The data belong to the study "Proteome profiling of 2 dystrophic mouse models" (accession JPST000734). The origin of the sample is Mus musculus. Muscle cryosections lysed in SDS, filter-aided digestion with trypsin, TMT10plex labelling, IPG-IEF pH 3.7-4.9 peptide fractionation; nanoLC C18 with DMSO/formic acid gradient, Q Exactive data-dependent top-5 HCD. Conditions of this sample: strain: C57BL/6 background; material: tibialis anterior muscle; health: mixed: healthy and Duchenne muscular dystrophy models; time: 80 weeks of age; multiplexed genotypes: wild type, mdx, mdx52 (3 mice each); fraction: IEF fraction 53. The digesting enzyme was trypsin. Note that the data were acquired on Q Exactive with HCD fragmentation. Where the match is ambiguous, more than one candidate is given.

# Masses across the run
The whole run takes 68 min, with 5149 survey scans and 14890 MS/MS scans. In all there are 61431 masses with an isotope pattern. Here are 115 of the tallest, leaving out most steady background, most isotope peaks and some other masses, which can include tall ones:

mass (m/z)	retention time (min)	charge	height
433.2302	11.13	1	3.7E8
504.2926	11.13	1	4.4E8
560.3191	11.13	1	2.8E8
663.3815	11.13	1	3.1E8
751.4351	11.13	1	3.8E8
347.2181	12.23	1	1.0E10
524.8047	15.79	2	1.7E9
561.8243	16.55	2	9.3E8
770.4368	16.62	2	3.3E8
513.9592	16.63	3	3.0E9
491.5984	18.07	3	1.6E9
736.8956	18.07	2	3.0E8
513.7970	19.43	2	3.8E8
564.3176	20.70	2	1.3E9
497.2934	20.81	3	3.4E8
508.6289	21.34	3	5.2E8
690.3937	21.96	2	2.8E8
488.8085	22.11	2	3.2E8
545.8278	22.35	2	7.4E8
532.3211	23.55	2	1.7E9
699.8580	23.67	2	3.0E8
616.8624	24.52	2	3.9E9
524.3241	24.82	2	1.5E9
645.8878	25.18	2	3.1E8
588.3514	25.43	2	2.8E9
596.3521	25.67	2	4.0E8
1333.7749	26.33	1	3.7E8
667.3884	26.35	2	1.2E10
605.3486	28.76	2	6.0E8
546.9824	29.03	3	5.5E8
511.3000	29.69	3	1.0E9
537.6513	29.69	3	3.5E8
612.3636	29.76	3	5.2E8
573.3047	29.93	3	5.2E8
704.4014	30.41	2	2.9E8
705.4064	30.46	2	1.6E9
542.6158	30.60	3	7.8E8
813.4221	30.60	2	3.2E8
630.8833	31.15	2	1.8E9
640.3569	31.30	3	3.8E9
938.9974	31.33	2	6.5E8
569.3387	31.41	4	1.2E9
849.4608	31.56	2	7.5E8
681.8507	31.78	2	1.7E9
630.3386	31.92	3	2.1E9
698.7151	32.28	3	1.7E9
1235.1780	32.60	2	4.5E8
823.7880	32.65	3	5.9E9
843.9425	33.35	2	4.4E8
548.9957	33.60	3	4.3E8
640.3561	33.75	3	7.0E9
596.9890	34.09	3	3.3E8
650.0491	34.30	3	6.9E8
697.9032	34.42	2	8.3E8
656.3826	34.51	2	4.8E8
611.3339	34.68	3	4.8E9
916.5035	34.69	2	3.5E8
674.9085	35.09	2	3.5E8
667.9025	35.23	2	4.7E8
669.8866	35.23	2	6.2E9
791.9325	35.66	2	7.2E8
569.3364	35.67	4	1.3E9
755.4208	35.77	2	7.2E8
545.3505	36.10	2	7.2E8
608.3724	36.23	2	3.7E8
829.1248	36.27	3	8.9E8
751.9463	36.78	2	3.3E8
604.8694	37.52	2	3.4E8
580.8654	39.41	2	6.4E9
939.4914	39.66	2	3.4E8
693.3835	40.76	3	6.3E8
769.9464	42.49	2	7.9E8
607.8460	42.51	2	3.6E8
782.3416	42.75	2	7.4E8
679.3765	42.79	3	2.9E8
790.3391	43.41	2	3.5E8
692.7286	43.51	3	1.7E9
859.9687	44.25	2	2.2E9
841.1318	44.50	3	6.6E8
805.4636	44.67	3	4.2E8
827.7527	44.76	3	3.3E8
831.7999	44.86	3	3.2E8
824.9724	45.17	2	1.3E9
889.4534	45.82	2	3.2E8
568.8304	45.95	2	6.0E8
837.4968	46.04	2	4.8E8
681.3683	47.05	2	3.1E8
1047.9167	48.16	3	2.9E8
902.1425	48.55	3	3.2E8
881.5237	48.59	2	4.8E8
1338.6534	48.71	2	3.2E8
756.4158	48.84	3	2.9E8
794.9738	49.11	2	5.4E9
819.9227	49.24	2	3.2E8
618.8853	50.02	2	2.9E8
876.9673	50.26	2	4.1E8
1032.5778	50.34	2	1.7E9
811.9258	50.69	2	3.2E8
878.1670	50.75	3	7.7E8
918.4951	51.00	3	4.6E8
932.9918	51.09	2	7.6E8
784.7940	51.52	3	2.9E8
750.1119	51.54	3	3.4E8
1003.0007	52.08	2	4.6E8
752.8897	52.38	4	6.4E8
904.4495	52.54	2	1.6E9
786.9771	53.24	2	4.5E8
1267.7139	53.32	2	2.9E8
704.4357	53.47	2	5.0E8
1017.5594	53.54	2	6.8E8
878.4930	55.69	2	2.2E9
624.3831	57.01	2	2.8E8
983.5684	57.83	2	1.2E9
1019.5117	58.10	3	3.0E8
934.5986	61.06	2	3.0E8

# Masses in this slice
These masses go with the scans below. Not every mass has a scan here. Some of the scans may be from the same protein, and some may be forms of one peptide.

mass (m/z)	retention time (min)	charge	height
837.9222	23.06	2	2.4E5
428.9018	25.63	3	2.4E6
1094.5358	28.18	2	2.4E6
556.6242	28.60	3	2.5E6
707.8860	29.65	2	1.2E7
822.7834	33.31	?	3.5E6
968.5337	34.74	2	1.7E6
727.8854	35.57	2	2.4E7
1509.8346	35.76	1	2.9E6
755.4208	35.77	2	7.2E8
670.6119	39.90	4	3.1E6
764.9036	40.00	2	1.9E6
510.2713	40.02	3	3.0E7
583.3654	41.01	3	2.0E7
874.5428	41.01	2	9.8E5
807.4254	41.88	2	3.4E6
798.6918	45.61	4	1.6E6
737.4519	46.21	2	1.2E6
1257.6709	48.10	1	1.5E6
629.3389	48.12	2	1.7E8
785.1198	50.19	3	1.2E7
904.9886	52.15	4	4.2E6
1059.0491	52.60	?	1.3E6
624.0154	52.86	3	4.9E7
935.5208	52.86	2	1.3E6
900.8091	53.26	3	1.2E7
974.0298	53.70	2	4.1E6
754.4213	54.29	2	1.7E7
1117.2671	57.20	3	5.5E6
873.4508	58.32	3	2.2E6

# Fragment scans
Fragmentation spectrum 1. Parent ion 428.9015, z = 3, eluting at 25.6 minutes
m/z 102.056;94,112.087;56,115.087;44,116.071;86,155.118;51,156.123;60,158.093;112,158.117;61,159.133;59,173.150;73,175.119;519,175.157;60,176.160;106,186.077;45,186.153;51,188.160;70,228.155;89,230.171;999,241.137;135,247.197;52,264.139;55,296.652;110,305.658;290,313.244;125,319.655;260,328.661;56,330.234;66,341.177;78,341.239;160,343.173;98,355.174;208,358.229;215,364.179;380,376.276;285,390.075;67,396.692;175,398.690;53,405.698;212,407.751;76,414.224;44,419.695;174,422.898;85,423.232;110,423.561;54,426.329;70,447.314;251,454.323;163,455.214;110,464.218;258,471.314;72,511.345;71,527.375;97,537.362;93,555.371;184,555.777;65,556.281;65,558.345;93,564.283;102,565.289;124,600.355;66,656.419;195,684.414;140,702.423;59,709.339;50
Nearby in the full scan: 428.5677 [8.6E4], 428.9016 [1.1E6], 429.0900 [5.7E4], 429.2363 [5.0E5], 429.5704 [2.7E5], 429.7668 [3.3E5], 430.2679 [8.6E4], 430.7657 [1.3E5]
Sequence: unknown

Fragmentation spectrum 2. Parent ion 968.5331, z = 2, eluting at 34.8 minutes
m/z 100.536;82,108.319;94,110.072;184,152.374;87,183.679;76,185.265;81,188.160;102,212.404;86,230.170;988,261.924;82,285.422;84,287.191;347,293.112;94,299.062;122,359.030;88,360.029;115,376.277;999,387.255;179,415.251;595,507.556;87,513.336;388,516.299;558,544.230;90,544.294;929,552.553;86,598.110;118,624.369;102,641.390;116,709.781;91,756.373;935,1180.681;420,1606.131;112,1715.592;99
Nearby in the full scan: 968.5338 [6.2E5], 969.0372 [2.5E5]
Sequence: (tmt)-GQEPDPSLLEQHK(tmt) [99%]
Peak labels:
110.072 → H immonium
230.170 → whole tag
287.191 → b1
376.277 → y1
387.255 → a2
415.251 → b2
513.336 → y2
516.299 → a3
544.294 → b3
624.369 → y3-17
641.390 → y3
756.373 → b5
1180.681 → y8

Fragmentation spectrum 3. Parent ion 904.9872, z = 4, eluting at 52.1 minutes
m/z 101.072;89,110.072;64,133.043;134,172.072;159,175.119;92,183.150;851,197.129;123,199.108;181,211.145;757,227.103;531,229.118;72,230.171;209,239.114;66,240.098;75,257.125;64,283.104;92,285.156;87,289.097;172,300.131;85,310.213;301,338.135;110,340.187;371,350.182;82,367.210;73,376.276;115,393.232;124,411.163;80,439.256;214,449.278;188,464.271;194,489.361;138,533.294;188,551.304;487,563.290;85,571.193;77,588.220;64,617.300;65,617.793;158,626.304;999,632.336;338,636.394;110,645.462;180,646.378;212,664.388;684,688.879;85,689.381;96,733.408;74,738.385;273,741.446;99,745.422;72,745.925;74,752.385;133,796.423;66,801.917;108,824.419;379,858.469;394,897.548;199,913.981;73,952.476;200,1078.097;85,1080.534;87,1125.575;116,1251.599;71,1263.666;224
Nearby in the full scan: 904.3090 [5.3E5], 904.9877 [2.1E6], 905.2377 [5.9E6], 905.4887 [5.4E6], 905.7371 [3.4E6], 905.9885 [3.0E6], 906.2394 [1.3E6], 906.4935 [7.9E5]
Sequence: (tmt)-YASIC(cam)QQNGIVPIVEPEILPD(-h2o)GDHDLK(tmt)R [45%]; else (tmt)-YASIC(cam)QQNGIVPIVEPEILPDGD(-h2o)HDLK(tmt)R [40%]
Peak labels for the leading candidate:
101.072 → Q immonium
110.072 → H immonium
133.043 → C(cam) immonium
175.119 → y1
230.171 → whole tag
285.156 → int(NGI)
300.131 → int(QNG)
310.213 → int(IVP)
340.187 → int(PEI)
393.232 → b1
439.256 → int(PIVE)
449.278 → y5^2
464.271 → b2
533.294 → b3-18
551.304 → b3
632.336 → y9^2
636.394 → a4
645.462 → y3
646.378 → b4-18
664.388 → b4
688.879 → y10^2
689.381 → y10^2 M+1
745.422 → y11^2
745.925 → y11^2 M+1
796.423 → a5
824.419 → b5
858.469 → y13^2
897.548 → y5
913.981 → y14-18^2
952.476 → b6
1080.534 → b7
1251.599 → b9
1263.666 → y9

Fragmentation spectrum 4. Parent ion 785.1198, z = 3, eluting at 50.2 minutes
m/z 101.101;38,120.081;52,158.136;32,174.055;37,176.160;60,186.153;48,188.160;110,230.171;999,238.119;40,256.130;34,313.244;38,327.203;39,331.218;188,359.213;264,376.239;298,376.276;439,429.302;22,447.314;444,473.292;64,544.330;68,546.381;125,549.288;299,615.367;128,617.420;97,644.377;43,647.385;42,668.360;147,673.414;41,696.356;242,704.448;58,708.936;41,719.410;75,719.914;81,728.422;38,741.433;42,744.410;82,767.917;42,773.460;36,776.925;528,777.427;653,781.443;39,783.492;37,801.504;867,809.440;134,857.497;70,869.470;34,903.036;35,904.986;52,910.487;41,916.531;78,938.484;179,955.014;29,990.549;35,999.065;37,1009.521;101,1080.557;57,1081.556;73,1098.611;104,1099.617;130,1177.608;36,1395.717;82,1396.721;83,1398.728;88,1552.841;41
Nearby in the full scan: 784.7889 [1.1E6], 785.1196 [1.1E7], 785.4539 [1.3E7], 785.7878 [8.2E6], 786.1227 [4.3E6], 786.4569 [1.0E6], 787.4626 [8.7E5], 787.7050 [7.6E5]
Sequence: (tmt)-EW(kyn)FLEAAK(tmt)DPSAVAK(tmt) [90%]
Peak labels:
120.081 → F immonium
230.171 → whole tag
238.119 → int(PSA-18)
256.130 → int(PSA)
331.218 → a1
359.213 → b1
376.276 → y1
429.302 → y2-18
447.314 → y2
473.292 → int(K(tmt)D)
544.330 → int(AK(tmt)D)
546.381 → y3
549.288 → b2
615.367 → int(AAK(tmt)D)
617.420 → y4
668.360 → a3
696.356 → b3
704.448 → y5
719.410 → b8^2
719.914 → b8^2 M+1
767.917 → b9-18^2
776.925 → b9^2
777.427 → b9^2 M+1
781.443 → a4
783.492 → y6-18
801.504 → y6
809.440 → b4
903.036 → y13^2
910.487 → a5
916.531 → y7
938.484 → b5
1009.521 → b6
1080.557 → b7
1081.556 → b7 M+1
1552.841 → b9

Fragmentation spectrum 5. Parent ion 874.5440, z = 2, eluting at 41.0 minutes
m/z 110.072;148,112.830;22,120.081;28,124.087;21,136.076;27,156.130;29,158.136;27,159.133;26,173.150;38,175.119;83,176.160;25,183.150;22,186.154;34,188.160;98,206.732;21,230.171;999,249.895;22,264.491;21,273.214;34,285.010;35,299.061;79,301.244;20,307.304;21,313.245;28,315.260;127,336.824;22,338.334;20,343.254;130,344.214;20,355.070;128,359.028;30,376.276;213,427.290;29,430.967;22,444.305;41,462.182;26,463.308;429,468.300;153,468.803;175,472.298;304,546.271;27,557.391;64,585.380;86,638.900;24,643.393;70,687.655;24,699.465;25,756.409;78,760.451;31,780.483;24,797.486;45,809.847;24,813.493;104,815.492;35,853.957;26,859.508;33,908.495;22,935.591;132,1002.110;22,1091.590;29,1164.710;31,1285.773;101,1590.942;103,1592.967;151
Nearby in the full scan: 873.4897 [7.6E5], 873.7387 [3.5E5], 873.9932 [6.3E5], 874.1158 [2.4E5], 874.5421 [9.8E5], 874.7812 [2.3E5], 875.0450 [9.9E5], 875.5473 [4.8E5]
Sequence: (tmt)-LEIIDK(tmt)DSK(tmt) [98%]
Peak labels:
230.171 → whole tag
315.260 → a1
343.254 → b1
376.276 → y1
444.305 → a2
463.308 → y2
468.300 → y4^2
468.803 → y4^2 M+1
472.298 → b2
557.391 → a3
585.380 → b3
638.900 → y7^2
643.393 → b7^2
699.465 → int(IIDK(tmt))
813.493 → b5
935.591 → y4
1285.773 → b7

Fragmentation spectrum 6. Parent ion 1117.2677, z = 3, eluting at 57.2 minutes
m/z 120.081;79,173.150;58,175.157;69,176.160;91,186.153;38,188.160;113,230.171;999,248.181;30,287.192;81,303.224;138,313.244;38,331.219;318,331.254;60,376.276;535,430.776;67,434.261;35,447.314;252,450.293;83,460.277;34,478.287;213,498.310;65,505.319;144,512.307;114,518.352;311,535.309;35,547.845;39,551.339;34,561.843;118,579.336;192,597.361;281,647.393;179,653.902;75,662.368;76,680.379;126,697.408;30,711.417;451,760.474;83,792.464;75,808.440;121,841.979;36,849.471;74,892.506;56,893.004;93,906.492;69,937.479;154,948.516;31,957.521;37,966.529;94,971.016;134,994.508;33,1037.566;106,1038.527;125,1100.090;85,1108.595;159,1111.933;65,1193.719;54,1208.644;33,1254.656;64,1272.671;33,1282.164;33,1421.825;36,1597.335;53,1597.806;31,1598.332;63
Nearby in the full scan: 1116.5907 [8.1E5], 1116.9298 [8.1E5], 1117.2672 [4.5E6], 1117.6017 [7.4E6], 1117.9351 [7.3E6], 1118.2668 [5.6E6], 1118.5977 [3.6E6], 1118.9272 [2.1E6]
Sequence: (tmt)-TFTTQETITNAETAK(tmt)EW(diox)FLEAAK(tmt) [85%]
Peak labels:
120.081 → F immonium
230.171 → whole tag
303.224 → a1
331.219 → b1
376.276 → y1
447.314 → y2
450.293 → a2
460.277 → b2-18
478.287 → b2
518.352 → y3
551.339 → a3
579.336 → b3
647.393 → y4
662.368 → b4-18
680.379 → b4
760.474 → y5
808.440 → b5
841.979 → y10^2
892.506 → y11^2
893.004 → y11^2 M+1
937.479 → b6
948.516 → y12-17^2
1038.527 → b7
1100.090 → y15^2
1108.595 → y7-17
1254.656 → y8

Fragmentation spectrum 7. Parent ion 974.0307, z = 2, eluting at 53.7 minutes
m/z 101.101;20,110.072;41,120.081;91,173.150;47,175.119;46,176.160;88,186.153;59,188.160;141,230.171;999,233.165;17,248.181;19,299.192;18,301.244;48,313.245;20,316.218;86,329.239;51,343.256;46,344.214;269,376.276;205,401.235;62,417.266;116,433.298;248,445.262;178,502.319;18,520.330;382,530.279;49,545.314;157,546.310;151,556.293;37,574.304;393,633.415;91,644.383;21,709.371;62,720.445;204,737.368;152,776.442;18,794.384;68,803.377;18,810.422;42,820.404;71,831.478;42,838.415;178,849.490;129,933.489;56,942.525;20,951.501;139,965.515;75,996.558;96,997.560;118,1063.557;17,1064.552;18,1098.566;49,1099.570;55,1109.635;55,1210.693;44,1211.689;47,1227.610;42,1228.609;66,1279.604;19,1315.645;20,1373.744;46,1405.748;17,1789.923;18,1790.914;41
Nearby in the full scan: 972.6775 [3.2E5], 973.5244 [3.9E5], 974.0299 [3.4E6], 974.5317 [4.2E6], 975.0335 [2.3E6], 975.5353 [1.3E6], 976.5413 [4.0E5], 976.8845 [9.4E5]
Sequence: (tmt)-NTEYTLFESISGK(tmt) [99%]
Peak labels:
120.081 → F immonium
230.171 → whole tag
316.218 → a1
344.214 → b1
376.276 → y1
417.266 → a2
433.298 → y2
445.262 → b2
502.319 → y3-18
520.330 → y3
546.310 → a3
556.293 → b3-18
574.304 → b3
633.415 → y4
709.371 → a4
720.445 → y5
737.368 → b4
810.422 → a5
820.404 → b5-18
831.478 → y6-18
838.415 → b5
849.490 → y6
933.489 → b6-18
951.501 → b6
965.515 → precursor-17^2
996.558 → y7
997.560 → y7 M+1
1098.566 → b7
1099.570 → b7 M+1
1109.635 → y8
1210.693 → y9
1211.689 → y9 M+1
1227.610 → b8
1373.744 → y10

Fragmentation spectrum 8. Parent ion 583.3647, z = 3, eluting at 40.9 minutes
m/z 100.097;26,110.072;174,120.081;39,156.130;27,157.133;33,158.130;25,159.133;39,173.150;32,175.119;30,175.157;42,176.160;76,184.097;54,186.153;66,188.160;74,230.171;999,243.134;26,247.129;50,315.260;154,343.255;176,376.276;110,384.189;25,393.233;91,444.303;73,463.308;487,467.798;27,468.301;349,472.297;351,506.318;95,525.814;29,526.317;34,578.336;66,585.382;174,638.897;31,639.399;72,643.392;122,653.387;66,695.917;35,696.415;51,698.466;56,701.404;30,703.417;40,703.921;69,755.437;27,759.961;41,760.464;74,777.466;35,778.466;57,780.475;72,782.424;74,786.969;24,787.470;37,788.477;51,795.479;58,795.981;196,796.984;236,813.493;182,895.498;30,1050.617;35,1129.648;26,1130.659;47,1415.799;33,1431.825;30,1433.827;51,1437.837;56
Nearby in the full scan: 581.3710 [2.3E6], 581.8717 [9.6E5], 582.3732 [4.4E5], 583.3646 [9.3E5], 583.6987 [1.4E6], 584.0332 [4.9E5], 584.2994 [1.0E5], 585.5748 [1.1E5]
The same neutral mass as scan 5, in a different charge state and at about the same time. The peaks in common include scan 5's b2, b3, b5, b7^2, y1, y2, y4^2 and y7^2.
Sequence: (tmt)-LEIIDK(tmt)DSK(tmt) [99%]
Peak labels:
230.171 → whole tag
243.134 → int(EI)
315.260 → a1
343.255 → b1
376.276 → y1
444.303 → a2
463.308 → y2
468.301 → y4^2
472.297 → b2
525.814 → y5^2
526.317 → y5^2 M+1
578.336 → y3
585.382 → b3
638.897 → y7^2
643.392 → b7^2
698.466 → b4
701.404 → int(IDK(tmt)D)
703.417 → y8^2
795.479 → b5-18
813.493 → b5
1050.617 → y5

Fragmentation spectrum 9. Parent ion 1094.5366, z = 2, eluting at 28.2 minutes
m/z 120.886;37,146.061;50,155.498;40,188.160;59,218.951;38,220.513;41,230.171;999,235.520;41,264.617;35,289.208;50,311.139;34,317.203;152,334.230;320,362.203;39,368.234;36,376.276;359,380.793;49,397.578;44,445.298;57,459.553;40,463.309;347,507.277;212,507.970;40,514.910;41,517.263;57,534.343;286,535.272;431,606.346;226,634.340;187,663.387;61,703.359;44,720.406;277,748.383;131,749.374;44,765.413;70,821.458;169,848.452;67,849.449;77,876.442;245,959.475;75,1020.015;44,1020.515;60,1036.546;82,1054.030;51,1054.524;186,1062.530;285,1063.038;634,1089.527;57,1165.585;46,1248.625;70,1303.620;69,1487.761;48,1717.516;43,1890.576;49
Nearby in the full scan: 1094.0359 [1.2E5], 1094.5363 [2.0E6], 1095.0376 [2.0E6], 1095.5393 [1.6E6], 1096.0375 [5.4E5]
Sequence: (tmt)-SW(diox)VNQM(ox)ESQTGEASK(tmt) [90%]
Peak labels:
230.171 → whole tag
289.208 → a1
317.203 → b1
376.276 → y1
445.298 → y2-18
463.309 → y2
507.277 → a2
517.263 → b2-18
534.343 → y3
535.272 → b2
606.346 → a3
634.340 → b3
663.387 → y4
720.406 → y5
748.383 → b4
821.458 → y6
848.452 → a5
876.442 → b5
959.475 → b6-64
1036.546 → y8
1062.530 → precursor-64^2
1063.038 → precursor-64^2 M+1
1165.585 → y9
1248.625 → y10-64
1303.620 → b9-64

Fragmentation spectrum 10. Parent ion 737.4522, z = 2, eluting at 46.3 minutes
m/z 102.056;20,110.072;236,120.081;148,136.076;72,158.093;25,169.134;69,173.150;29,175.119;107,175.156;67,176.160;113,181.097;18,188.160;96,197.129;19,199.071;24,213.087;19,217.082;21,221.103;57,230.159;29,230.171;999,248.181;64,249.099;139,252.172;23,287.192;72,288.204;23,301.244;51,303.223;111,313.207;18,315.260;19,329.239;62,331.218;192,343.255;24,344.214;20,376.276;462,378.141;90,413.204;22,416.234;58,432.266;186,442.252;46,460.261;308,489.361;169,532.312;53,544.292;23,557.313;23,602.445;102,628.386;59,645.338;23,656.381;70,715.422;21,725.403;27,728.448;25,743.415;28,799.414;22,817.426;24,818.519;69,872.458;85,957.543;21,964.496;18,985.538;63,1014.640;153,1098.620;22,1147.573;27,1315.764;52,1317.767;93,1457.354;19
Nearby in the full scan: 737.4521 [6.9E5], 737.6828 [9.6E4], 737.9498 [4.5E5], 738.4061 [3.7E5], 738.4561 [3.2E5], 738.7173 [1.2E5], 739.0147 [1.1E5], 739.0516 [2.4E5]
Sequence: (tmt)-TEPVSELLK(tmt) [99%]
Peak labels:
102.056 → E immonium
230.171 → whole tag
303.223 → a1
331.218 → b1
376.276 → y1
413.204 → int(EPVS)
432.266 → a2
442.252 → b2-18
460.261 → b2
489.361 → y2
557.313 → b3
602.445 → y3
628.386 → a4
656.381 → b4
715.422 → a5
725.403 → b5-18
728.448 → precursor-18^2
743.415 → b5
818.519 → y5
872.458 → b6
957.543 → a7
985.538 → b7
1014.640 → y7
1098.620 → b8

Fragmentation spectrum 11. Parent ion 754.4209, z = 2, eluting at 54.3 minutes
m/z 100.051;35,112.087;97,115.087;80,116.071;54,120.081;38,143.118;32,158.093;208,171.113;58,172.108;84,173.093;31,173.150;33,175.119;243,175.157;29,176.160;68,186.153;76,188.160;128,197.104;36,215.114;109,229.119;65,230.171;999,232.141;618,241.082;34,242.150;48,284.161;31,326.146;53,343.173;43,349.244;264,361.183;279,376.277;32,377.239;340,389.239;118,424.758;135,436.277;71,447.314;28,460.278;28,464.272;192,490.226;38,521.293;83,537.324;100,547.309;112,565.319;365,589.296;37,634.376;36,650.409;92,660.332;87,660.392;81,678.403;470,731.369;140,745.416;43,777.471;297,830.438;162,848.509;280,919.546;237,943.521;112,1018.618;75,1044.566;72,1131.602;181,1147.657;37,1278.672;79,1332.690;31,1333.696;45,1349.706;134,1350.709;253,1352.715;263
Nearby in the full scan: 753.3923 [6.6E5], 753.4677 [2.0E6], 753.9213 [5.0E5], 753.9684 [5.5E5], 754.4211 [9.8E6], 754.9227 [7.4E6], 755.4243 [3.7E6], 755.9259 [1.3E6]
Sequence: (tmt)-FSTIVAAVEEGR [99%]
Peak labels:
112.087 → R-17 immonium
120.081 → F immonium
143.118 → int(VA-28)
158.093 → y1-17
171.113 → int(VA)
175.119 → y1
215.114 → y2-17
229.119 → int(VE)
230.171 → whole tag
232.141 → y2
242.150 → int(VAA)
343.173 → y3-18
349.244 → a1
361.183 → y3
377.239 → b1
436.277 → a2
464.272 → b2
490.226 → y4
537.324 → a3
547.309 → b3-18
565.319 → b3
589.296 → y5
650.409 → a4
660.332 → y6
660.392 → b4-18
678.403 → b4
731.369 → y7
745.416 → precursor-18^2
777.471 → b5
830.438 → y8
848.509 → b6
919.546 → b7
943.521 → y9
1018.618 → b8
1044.566 → y10
1131.602 → y11
1147.657 → b9

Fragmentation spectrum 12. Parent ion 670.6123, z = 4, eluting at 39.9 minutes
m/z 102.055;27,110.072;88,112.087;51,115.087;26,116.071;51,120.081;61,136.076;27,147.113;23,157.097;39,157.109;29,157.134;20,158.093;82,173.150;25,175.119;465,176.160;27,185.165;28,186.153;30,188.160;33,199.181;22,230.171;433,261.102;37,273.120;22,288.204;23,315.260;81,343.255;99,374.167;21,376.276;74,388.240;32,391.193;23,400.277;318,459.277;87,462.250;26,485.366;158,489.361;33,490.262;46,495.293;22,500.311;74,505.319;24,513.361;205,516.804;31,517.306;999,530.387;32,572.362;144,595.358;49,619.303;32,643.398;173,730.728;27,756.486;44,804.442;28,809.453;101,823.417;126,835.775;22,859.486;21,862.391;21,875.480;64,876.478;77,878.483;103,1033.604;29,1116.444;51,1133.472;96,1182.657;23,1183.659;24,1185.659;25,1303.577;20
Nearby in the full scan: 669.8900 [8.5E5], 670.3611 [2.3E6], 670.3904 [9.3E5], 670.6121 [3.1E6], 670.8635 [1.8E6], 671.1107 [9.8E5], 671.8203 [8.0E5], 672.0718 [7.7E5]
Sequence: (tmt)-GTAIAICRRIGIFSENEEVTDR [99%]
Peak labels:
102.055 → E immonium
112.087 → R-17 immonium
120.081 → F immonium
157.109 → y1-18
158.093 → y1-17
175.119 → y1
230.171 → whole tag
273.120 → y2-17
374.167 → y3-17
388.240 → b2
391.193 → y3
459.277 → b3
490.262 → y4
572.362 → b4
619.303 → y5
643.398 → b5
730.728 → b18^3
756.486 → b6
835.775 → b21^3
859.486 → b7
862.391 → y7

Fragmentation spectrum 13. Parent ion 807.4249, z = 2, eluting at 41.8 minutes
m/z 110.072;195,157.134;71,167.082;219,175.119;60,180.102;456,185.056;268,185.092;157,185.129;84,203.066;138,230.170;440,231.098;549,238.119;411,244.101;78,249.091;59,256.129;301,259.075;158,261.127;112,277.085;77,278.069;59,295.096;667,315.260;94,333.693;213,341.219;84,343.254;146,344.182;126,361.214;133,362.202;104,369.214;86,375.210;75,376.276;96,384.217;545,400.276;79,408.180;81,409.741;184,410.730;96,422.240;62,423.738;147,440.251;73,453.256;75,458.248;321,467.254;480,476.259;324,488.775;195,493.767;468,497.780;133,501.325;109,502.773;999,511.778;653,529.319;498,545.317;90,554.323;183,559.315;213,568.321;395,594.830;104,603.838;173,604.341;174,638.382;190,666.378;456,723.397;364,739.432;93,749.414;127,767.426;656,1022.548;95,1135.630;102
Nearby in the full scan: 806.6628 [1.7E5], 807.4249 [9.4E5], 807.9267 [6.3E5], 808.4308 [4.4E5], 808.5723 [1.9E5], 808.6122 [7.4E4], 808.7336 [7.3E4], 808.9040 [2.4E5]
Sequence: (tmt)-IGEHTPSALAIM(ox)E [99%]
Peak labels:
110.072 → H immonium
157.134 → int(AL-28)
167.082 → int(PS-18)
185.092 → int(PS)
185.129 → int(AL)
230.170 → whole tag
231.098 → y2-64
238.119 → int(PSA-18)
256.129 → int(PSA)
261.127 → int(IM(ox))
277.085 → y2-18
295.096 → y2
315.260 → a1
343.254 → b1
344.182 → y3-64
369.214 → int(PSAL)
400.276 → b2
408.180 → y3
423.738 → b6-18^2
440.251 → int(PSALA)
467.254 → b7-18^2
476.259 → b7^2
501.325 → a3
502.773 → b8-18^2
511.778 → b8^2
529.319 → b3
559.315 → b9-18^2
568.321 → b9^2
594.830 → b10-18^2
603.838 → b10^2
604.341 → b10^2 M+1
638.382 → a4
666.378 → b4
739.432 → a5
749.414 → b5-18
767.426 → b5
1022.548 → b8
1135.630 → b9

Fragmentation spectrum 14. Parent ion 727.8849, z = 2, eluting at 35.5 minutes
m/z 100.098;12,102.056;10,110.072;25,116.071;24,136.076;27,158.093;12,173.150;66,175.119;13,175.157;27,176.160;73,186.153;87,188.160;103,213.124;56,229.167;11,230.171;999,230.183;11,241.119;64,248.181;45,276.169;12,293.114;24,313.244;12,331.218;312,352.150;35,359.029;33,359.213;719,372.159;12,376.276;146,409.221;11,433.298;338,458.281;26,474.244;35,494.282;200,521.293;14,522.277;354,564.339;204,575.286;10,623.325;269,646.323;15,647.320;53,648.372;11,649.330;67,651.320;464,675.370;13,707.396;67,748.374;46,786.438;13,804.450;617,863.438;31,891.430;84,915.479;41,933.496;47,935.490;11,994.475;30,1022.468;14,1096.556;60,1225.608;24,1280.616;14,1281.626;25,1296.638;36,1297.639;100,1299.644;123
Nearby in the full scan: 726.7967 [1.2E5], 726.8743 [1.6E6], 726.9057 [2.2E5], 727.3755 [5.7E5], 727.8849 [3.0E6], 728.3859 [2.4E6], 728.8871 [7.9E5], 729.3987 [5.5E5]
Sequence: (tmt)-EYEPE(me)MGK(tmt) [90%]
Peak labels:
102.056 → E immonium
136.076 → Y immonium
213.124 → int(PE(me)-28)
230.171 → whole tag
241.119 → int(PE(me))
293.114 → int(YE)
331.218 → a1
359.213 → b1
372.159 → int(PE(me)M)
376.276 → y1
433.298 → y2
494.282 → a2
522.277 → b2
564.339 → y3
623.325 → a3
651.320 → b3
707.396 → y4
748.374 → b4
786.438 → y5-18
804.450 → y5
863.438 → a5
891.430 → b5
915.479 → y6-18
933.496 → y6
994.475 → a6
1022.468 → b6
1096.556 → y7

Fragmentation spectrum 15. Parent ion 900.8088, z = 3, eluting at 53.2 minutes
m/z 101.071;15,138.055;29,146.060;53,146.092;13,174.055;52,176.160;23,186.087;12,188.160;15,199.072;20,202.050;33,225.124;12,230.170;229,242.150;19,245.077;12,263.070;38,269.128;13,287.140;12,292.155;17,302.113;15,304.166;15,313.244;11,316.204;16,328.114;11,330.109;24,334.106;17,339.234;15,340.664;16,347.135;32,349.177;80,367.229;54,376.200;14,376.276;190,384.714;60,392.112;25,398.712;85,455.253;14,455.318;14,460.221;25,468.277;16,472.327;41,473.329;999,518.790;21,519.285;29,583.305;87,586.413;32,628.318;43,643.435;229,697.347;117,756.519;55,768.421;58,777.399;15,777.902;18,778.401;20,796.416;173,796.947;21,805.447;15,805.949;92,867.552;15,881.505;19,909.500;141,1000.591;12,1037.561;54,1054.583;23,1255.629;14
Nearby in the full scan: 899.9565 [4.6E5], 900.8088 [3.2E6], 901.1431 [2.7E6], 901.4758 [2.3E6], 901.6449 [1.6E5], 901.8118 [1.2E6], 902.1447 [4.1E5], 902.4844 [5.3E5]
Sequence: (tmt)-HTDNVIQW(diox)LNAM(ox)DEIGLPK(tmt) [90%]
Peak labels:
101.071 → Q immonium
186.087 → int(NA)
230.170 → whole tag
242.150 → int(IQ)
245.077 → int(DE)
263.070 → int(M(ox)D)
292.155 → b3^2
334.106 → int(AM(ox)D)
339.234 → a1
340.664 → b4-17^2
347.135 → int(QW(diox))
349.177 → b4^2
367.229 → b1
376.276 → y1
392.112 → int(M(ox)DE)
398.712 → b5^2
455.253 → b6^2
455.318 → y2-18
460.221 → int(IQW(diox))
468.277 → b2
473.329 → y2
519.285 → b7^2
583.305 → b3
586.413 → y3
628.318 → b8^2
643.435 → y4
697.347 → b4
756.519 → y5
768.421 → a5
777.399 → b11^2
777.902 → b11^2 M+1
778.401 → b5-18
796.416 → b5
867.552 → y6-18
881.505 → a6
909.500 → b6
1000.591 → y7
1037.561 → b7
1255.629 → b8

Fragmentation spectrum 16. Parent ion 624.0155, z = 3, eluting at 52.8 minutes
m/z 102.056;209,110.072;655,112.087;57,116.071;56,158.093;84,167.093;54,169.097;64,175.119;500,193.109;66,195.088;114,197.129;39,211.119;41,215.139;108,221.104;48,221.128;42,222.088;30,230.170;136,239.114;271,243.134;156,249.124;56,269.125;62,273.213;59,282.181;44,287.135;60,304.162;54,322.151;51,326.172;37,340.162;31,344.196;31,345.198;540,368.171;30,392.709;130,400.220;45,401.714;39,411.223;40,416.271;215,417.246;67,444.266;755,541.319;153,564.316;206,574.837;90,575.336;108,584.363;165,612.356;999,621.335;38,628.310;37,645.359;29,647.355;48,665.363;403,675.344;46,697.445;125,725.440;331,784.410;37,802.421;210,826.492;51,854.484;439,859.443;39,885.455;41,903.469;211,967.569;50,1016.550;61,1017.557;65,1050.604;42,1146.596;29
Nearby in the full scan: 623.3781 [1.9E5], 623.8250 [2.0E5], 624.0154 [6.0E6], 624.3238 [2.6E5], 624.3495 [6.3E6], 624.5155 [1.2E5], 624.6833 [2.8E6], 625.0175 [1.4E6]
Sequence: (tmt)-DVPALEITHTFLER [99%]
Peak labels:
102.056 → E immonium
110.072 → H immonium
112.087 → R-17 immonium
158.093 → y1-17
169.097 → int(PA)
175.119 → y1
197.129 → int(VP)
211.119 → int(TH-28)
215.139 → int(IT)
221.104 → int(TH-18)
221.128 → int(TF-28)
230.170 → whole tag
239.114 → int(TH)
243.134 → int(LE)
249.124 → int(TF)
282.181 → int(PAL)
287.135 → y2-17
304.162 → y2
322.151 → int(THT-18)
340.162 → int(THT)
345.198 → b1
392.709 → y6-18^2
400.220 → y3-17
401.714 → y6^2
411.223 → int(PALE)
416.271 → a2
417.246 → y3
444.266 → b2
541.319 → b3
564.316 → y4
584.363 → a4
612.356 → b4
621.335 → y10-17^2
647.355 → y5-18
665.363 → y5
697.445 → a5
725.440 → b5
784.410 → y6-18
802.421 → y6
826.492 → a6
854.484 → b6
885.455 → y7-18
903.469 → y7
967.569 → b7
1016.550 → y8
1017.557 → y8 M+1
1050.604 → b8-18

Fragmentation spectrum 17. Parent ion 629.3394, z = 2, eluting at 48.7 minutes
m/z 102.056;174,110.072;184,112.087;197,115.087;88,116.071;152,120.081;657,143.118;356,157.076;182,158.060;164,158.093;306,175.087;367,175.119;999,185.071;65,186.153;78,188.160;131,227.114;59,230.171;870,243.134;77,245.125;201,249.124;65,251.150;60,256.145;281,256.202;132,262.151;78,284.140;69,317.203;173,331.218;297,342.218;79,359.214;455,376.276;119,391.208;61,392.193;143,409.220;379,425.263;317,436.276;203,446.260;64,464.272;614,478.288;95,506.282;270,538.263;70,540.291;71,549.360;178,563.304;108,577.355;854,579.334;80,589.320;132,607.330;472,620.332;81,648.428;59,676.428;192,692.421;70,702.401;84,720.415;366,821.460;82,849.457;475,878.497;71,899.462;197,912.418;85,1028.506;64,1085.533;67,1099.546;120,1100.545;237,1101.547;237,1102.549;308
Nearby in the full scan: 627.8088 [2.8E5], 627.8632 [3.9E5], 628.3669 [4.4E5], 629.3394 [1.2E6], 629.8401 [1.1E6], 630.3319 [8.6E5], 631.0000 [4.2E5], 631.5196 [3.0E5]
Sequence: (tmt)-EFTLEFSR [99%]
Peak labels:
102.056 → E immonium
112.087 → R-17 immonium
120.081 → F immonium
158.093 → y1-17
175.119 → y1
230.171 → whole tag
243.134 → int(LE)
245.125 → y2-17
249.124 → int(FT)
262.151 → y2
331.218 → a1
359.214 → b1
391.208 → y3-18
392.193 → y3-17
409.220 → y3
478.288 → a2
506.282 → b2
538.263 → y4
579.334 → a3
589.320 → b3-18
607.330 → b3
620.332 → precursor-18^2
692.421 → a4
702.401 → b4-18
720.415 → b4
821.460 → a5
849.457 → b5
899.462 → y7

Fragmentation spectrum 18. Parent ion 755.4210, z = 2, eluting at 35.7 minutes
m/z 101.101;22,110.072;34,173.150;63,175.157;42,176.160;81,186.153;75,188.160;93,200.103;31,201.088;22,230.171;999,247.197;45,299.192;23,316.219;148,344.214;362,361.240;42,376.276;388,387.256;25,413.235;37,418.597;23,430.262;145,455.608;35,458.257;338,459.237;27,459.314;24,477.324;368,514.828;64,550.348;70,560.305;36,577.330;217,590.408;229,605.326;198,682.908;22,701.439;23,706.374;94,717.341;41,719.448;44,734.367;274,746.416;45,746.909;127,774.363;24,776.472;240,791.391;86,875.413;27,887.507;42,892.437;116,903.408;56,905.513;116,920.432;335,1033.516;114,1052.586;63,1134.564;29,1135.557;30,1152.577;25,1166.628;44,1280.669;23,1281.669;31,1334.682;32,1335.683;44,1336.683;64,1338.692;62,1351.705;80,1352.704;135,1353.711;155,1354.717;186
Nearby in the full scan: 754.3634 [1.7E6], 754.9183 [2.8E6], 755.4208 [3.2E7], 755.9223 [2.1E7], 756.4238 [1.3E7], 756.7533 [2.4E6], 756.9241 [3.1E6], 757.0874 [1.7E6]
Sequence: (tmt)-NNFEGEITK(tmt) [99%]
Peak labels:
230.171 → whole tag
316.219 → a1
344.214 → b1
376.276 → y1
430.262 → a2
458.257 → b2
459.314 → y2-18
477.324 → y2
577.330 → a3
590.408 → y3
605.326 → b3
701.439 → y4-18
706.374 → a4
717.341 → b4-17
719.448 → y4
734.367 → b4
746.416 → precursor-18^2
746.909 → precursor-17^2
774.363 → b5-17
776.472 → y5
791.391 → b5
887.507 → y6-18
892.437 → a6
903.408 → b6-17
905.513 → y6
920.432 → b6
1033.516 → b7
1052.586 → y7
1134.564 → b8
1166.628 → y8

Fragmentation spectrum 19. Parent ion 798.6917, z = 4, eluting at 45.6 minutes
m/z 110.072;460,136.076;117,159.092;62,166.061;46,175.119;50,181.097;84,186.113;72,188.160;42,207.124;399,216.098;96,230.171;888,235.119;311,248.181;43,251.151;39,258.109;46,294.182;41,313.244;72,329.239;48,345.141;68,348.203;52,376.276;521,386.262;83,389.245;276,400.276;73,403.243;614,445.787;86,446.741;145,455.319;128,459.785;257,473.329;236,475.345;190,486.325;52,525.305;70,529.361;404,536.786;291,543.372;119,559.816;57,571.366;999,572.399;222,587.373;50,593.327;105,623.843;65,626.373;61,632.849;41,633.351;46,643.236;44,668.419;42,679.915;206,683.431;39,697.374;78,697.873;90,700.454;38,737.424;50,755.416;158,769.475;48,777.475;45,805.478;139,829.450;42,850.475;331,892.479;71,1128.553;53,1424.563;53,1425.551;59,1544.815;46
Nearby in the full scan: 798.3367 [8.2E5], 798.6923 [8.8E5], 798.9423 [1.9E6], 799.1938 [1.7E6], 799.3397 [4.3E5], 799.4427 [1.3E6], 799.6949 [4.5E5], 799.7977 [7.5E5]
Sequence: (tmt)-IK(succ)PHLMSQEVPEDWDK(tmt)QPVK(tmt) [90%]
Peak labels:
110.072 → H immonium
159.092 → W immonium
207.124 → int(PH-28)
216.098 → int(SQ)
230.171 → whole tag
235.119 → int(PH)
251.151 → int(HL)
258.109 → int(QE)
345.141 → int(SQE)
348.203 → int(PHL)
376.276 → y1
403.243 → b4^2
459.785 → b5^2
475.345 → y2
486.325 → int(K(tmt)Q)
525.305 → b6^2
529.361 → y5^2
543.372 → a2
559.816 → b7-18^2
571.366 → b2
572.399 → y3
623.843 → b8-18^2
632.849 → b8^2
633.351 → b8^2 M+1
643.236 → int(PEDWD)
668.419 → b3
679.915 → y7^2
683.431 → y4-17
697.374 → b9^2
697.873 → b9^2 M+1
700.454 → y4
737.424 → y8^2
805.478 → b4
850.475 → y10^2

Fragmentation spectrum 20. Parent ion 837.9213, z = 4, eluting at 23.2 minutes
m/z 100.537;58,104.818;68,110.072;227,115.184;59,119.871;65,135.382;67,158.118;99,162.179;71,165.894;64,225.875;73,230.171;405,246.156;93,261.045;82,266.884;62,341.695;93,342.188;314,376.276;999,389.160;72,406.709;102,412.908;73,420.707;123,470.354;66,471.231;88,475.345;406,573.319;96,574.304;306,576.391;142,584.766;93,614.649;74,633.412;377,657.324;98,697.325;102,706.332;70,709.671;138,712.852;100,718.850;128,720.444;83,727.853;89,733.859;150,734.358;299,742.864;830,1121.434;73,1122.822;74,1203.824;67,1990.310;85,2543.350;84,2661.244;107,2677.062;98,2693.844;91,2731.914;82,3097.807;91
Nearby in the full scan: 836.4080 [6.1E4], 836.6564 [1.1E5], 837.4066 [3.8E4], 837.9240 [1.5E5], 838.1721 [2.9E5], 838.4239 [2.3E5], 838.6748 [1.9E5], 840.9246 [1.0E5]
Sequence: (tmt)-TQN(deam)HETPGK(tmt)ENC(cam)NSSIEENSGTVK(tmt) [60%]; else (tmt)-TQ(deam)NHETPGK(tmt)ENC(cam)NSSIEENSGTVK(tmt) [25%]
Peak labels for the leading candidate:
110.072 → H immonium
230.171 → whole tag
376.276 → y1
420.707 → b5^2
471.231 → b6^2
475.345 → y2
574.304 → b3
576.391 → y3
633.412 → y4
657.324 → b13^3
720.444 → y5

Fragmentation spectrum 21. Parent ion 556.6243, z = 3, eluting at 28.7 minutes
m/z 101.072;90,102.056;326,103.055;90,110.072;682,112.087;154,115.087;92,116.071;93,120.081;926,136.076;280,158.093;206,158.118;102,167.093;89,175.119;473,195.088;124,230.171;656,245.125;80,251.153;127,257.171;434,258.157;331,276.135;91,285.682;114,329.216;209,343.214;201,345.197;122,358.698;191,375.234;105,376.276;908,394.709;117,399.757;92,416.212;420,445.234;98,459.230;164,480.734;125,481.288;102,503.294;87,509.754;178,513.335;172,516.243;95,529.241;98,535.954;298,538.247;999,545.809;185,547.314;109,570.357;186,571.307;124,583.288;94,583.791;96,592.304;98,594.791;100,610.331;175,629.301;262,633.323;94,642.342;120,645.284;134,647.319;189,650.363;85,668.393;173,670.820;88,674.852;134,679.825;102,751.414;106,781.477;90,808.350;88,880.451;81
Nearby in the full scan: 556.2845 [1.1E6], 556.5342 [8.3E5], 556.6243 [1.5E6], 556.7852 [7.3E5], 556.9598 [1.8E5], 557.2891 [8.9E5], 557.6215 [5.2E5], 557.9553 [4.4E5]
Sequence: (tmt)-DRSAEETFQLSR [99%]
Peak labels:
101.072 → Q immonium
102.056 → E immonium
112.087 → R-17 immonium
120.081 → F immonium
158.093 → y1-17
175.119 → y1
230.171 → whole tag
245.125 → y2-17
251.153 → b2^2
345.197 → b1
375.234 → y3
394.709 → b5^2
459.230 → b6^2
503.294 → y4
509.754 → b7^2
571.307 → b3-17
583.288 → b8^2
583.791 → b8^2 M+1
642.342 → b4-17
647.319 → b9^2
650.363 → y5
751.414 → y6
880.451 → y7

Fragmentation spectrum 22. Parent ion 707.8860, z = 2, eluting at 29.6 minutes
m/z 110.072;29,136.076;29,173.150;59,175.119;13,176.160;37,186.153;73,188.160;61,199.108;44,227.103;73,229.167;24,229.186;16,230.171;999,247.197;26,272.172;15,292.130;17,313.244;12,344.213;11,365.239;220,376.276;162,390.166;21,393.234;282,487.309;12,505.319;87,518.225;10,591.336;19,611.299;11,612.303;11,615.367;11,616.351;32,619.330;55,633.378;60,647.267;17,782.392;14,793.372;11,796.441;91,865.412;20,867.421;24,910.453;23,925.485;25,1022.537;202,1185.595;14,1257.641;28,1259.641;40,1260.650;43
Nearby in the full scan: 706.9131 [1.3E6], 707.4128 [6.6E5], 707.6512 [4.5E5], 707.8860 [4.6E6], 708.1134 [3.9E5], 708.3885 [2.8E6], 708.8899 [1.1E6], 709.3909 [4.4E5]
Sequence: (tmt)-YPEYQEK(tmt) [99%]
Peak labels:
136.076 → Y immonium
199.108 → int(PE-28)
227.103 → int(PE)
230.171 → whole tag
292.130 → int(YQ)
365.239 → a1
376.276 → y1
390.166 → int(PEY)
393.234 → b1
487.309 → y2-18
505.319 → y2
518.225 → int(PEYQ)
591.336 → a3
615.367 → y3-18
616.351 → y3-17
619.330 → b3
633.378 → y3
647.267 → int(PEYQE)
782.392 → b4
796.441 → y4
910.453 → b5
925.485 → y5
1022.537 → y6

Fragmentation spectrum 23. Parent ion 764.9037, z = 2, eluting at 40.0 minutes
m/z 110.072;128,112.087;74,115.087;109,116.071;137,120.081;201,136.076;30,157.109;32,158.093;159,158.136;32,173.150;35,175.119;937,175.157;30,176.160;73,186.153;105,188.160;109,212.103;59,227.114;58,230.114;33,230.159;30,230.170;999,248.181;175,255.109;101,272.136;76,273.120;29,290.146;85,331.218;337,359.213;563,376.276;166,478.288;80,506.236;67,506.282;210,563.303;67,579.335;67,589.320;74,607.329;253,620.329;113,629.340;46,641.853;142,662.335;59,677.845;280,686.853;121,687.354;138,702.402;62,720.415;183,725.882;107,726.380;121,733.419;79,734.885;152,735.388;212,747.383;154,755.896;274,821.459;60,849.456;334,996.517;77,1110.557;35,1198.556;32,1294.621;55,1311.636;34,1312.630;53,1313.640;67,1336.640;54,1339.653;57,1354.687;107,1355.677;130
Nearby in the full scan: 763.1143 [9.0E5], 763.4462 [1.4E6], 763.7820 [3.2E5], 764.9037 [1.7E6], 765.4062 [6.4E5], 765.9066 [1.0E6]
Against scan 17, the neutral mass is about 271.13 Da heavier. Shared peaks include that scan's b1, b2, b3, b4, b5 and y1.
Sequence: (tmt)-EFTLEFSRDR [99%]
Peak labels:
112.087 → R-17 immonium
120.081 → F immonium
157.109 → y1-18
158.093 → y1-17
175.119 → y1
230.170 → whole tag
272.136 → y2-18
273.120 → y2-17
290.146 → y2
331.218 → a1
359.213 → b1
478.288 → a2
506.236 → int(FSRD)
506.282 → b2
579.335 → a3
589.320 → b3-18
607.329 → b3
620.329 → b8^2
662.335 → y5-18
677.845 → b9^2
702.402 → b4-18
720.415 → b4
755.896 → precursor-18^2
821.459 → a5
849.456 → b5
996.517 → b6
1354.687 → b9

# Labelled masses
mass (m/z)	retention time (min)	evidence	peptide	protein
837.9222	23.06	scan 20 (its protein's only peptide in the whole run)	(tmt)-TQN(deam)HETPGK(tmt)ENC(cam)NSSIEENSGTVK(tmt) (site uncertain)	Nes (rests on one peptide)
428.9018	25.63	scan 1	not assigned	-
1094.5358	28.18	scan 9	(tmt)-SW(diox)VNQM(ox)ESQTGEASK(tmt)	Iqgap1
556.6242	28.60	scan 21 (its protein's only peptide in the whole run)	(tmt)-DRSAEETFQLSR	Stxbp3 (rests on one peptide)
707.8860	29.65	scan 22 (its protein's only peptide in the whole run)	(tmt)-YPEYQEK(tmt)	Cyp4f39 (rests on one peptide)
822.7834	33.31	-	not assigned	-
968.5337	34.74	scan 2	(tmt)-GQEPDPSLLEQHK(tmt)	Pbxip1
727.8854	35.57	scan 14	(tmt)-EYEPE(me)MGK(tmt)	Atp2a1 (or a close relative)
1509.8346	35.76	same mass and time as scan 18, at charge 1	(tmt)-NNFEGEITK(tmt)	P4hb
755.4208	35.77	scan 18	(tmt)-NNFEGEITK(tmt)	P4hb
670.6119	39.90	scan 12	(tmt)-GTAIAICRRIGIFSENEEVTDR	Atp2a1
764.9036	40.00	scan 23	(tmt)-EFTLEFSRDR	Atp2a1 (or a close relative)
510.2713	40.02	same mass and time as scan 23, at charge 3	(tmt)-EFTLEFSRDR	Atp2a1 (or a close relative)
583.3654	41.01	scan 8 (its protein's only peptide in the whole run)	(tmt)-LEIIDK(tmt)DSK(tmt)	Clpb (rests on one peptide)
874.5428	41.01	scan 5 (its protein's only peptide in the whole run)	(tmt)-LEIIDK(tmt)DSK(tmt)	Clpb (rests on one peptide)
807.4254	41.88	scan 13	(tmt)-IGEHTPSALAIM(ox)E	Aldoa
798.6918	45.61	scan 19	(tmt)-IK(succ)PHLMSQEVPEDWDK(tmt)QPVK(tmt)	P4hb
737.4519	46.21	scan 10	(tmt)-TEPVSELLK(tmt)	Ctsd
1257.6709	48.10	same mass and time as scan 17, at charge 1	(tmt)-EFTLEFSR	Atp2a1 (or a close relative)
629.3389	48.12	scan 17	(tmt)-EFTLEFSR	Atp2a1 (or a close relative)
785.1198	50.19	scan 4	(tmt)-EW(kyn)FLEAAK(tmt)DPSAVAK(tmt)	Gpi
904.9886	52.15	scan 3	(tmt)-YASIC(cam)QQNGIVPIVEPEILPD(-h2o)GDHDLK(tmt)R (site uncertain)	Aldoa (or a close relative)
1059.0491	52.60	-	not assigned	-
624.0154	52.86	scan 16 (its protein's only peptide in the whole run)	(tmt)-DVPALEITHTFLER	Maoa (rests on one peptide)
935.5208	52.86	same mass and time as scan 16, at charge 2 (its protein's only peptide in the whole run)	(tmt)-DVPALEITHTFLER	Maoa (rests on one peptide)
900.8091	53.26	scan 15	(tmt)-HTDNVIQW(diox)LNAM(ox)DEIGLPK(tmt)	Iqgap1
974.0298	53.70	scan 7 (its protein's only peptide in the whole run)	(tmt)-NTEYTLFESISGK(tmt)	Lifr (rests on one peptide)
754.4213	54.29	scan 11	(tmt)-FSTIVAAVEEGR	Atp2a1 (or a close relative)
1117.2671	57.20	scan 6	(tmt)-TFTTQETITNAETAK(tmt)EW(diox)FLEAAK(tmt)	Gpi
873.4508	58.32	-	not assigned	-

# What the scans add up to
- Scans 3 and 13: 2 peptides of Fructose-bisphosphate aldolase A (Aldoa, P05064). These scans cover residues 154-166 and 174-201 of its 364 residues. 1 of the peptides could also come from a close relative.
- Scans 4 and 6: 2 peptides of Glucose-6-phosphate isomerase (Gpi, P06745). These scans cover residues 212-241 of its 558 residues.
- Scans 9 and 15: 2 peptides of Ras GTPase-activating-like protein IQGAP1 (Iqgap1, Q9JKF1). These scans cover residues 112-130 and 1097-1111 of its 1657 residues.
- Scans 11, 12, 14, 17 and 23: 5 peptides of Sarcoplasmic/endoplasmic reticulum calcium ATPase 1 (Atp2a1, Q8R429). These scans cover residues 121-128, 482-491, 630-651 and 740-751 of its 994 residues. 4 of the peptides could also come from a close relative.
- Scans 18 and 19: 2 peptides of Protein disulfide-isomerase (P4hb, P09103). These scans cover residues 216-224 and 353-372 of its 509 residues.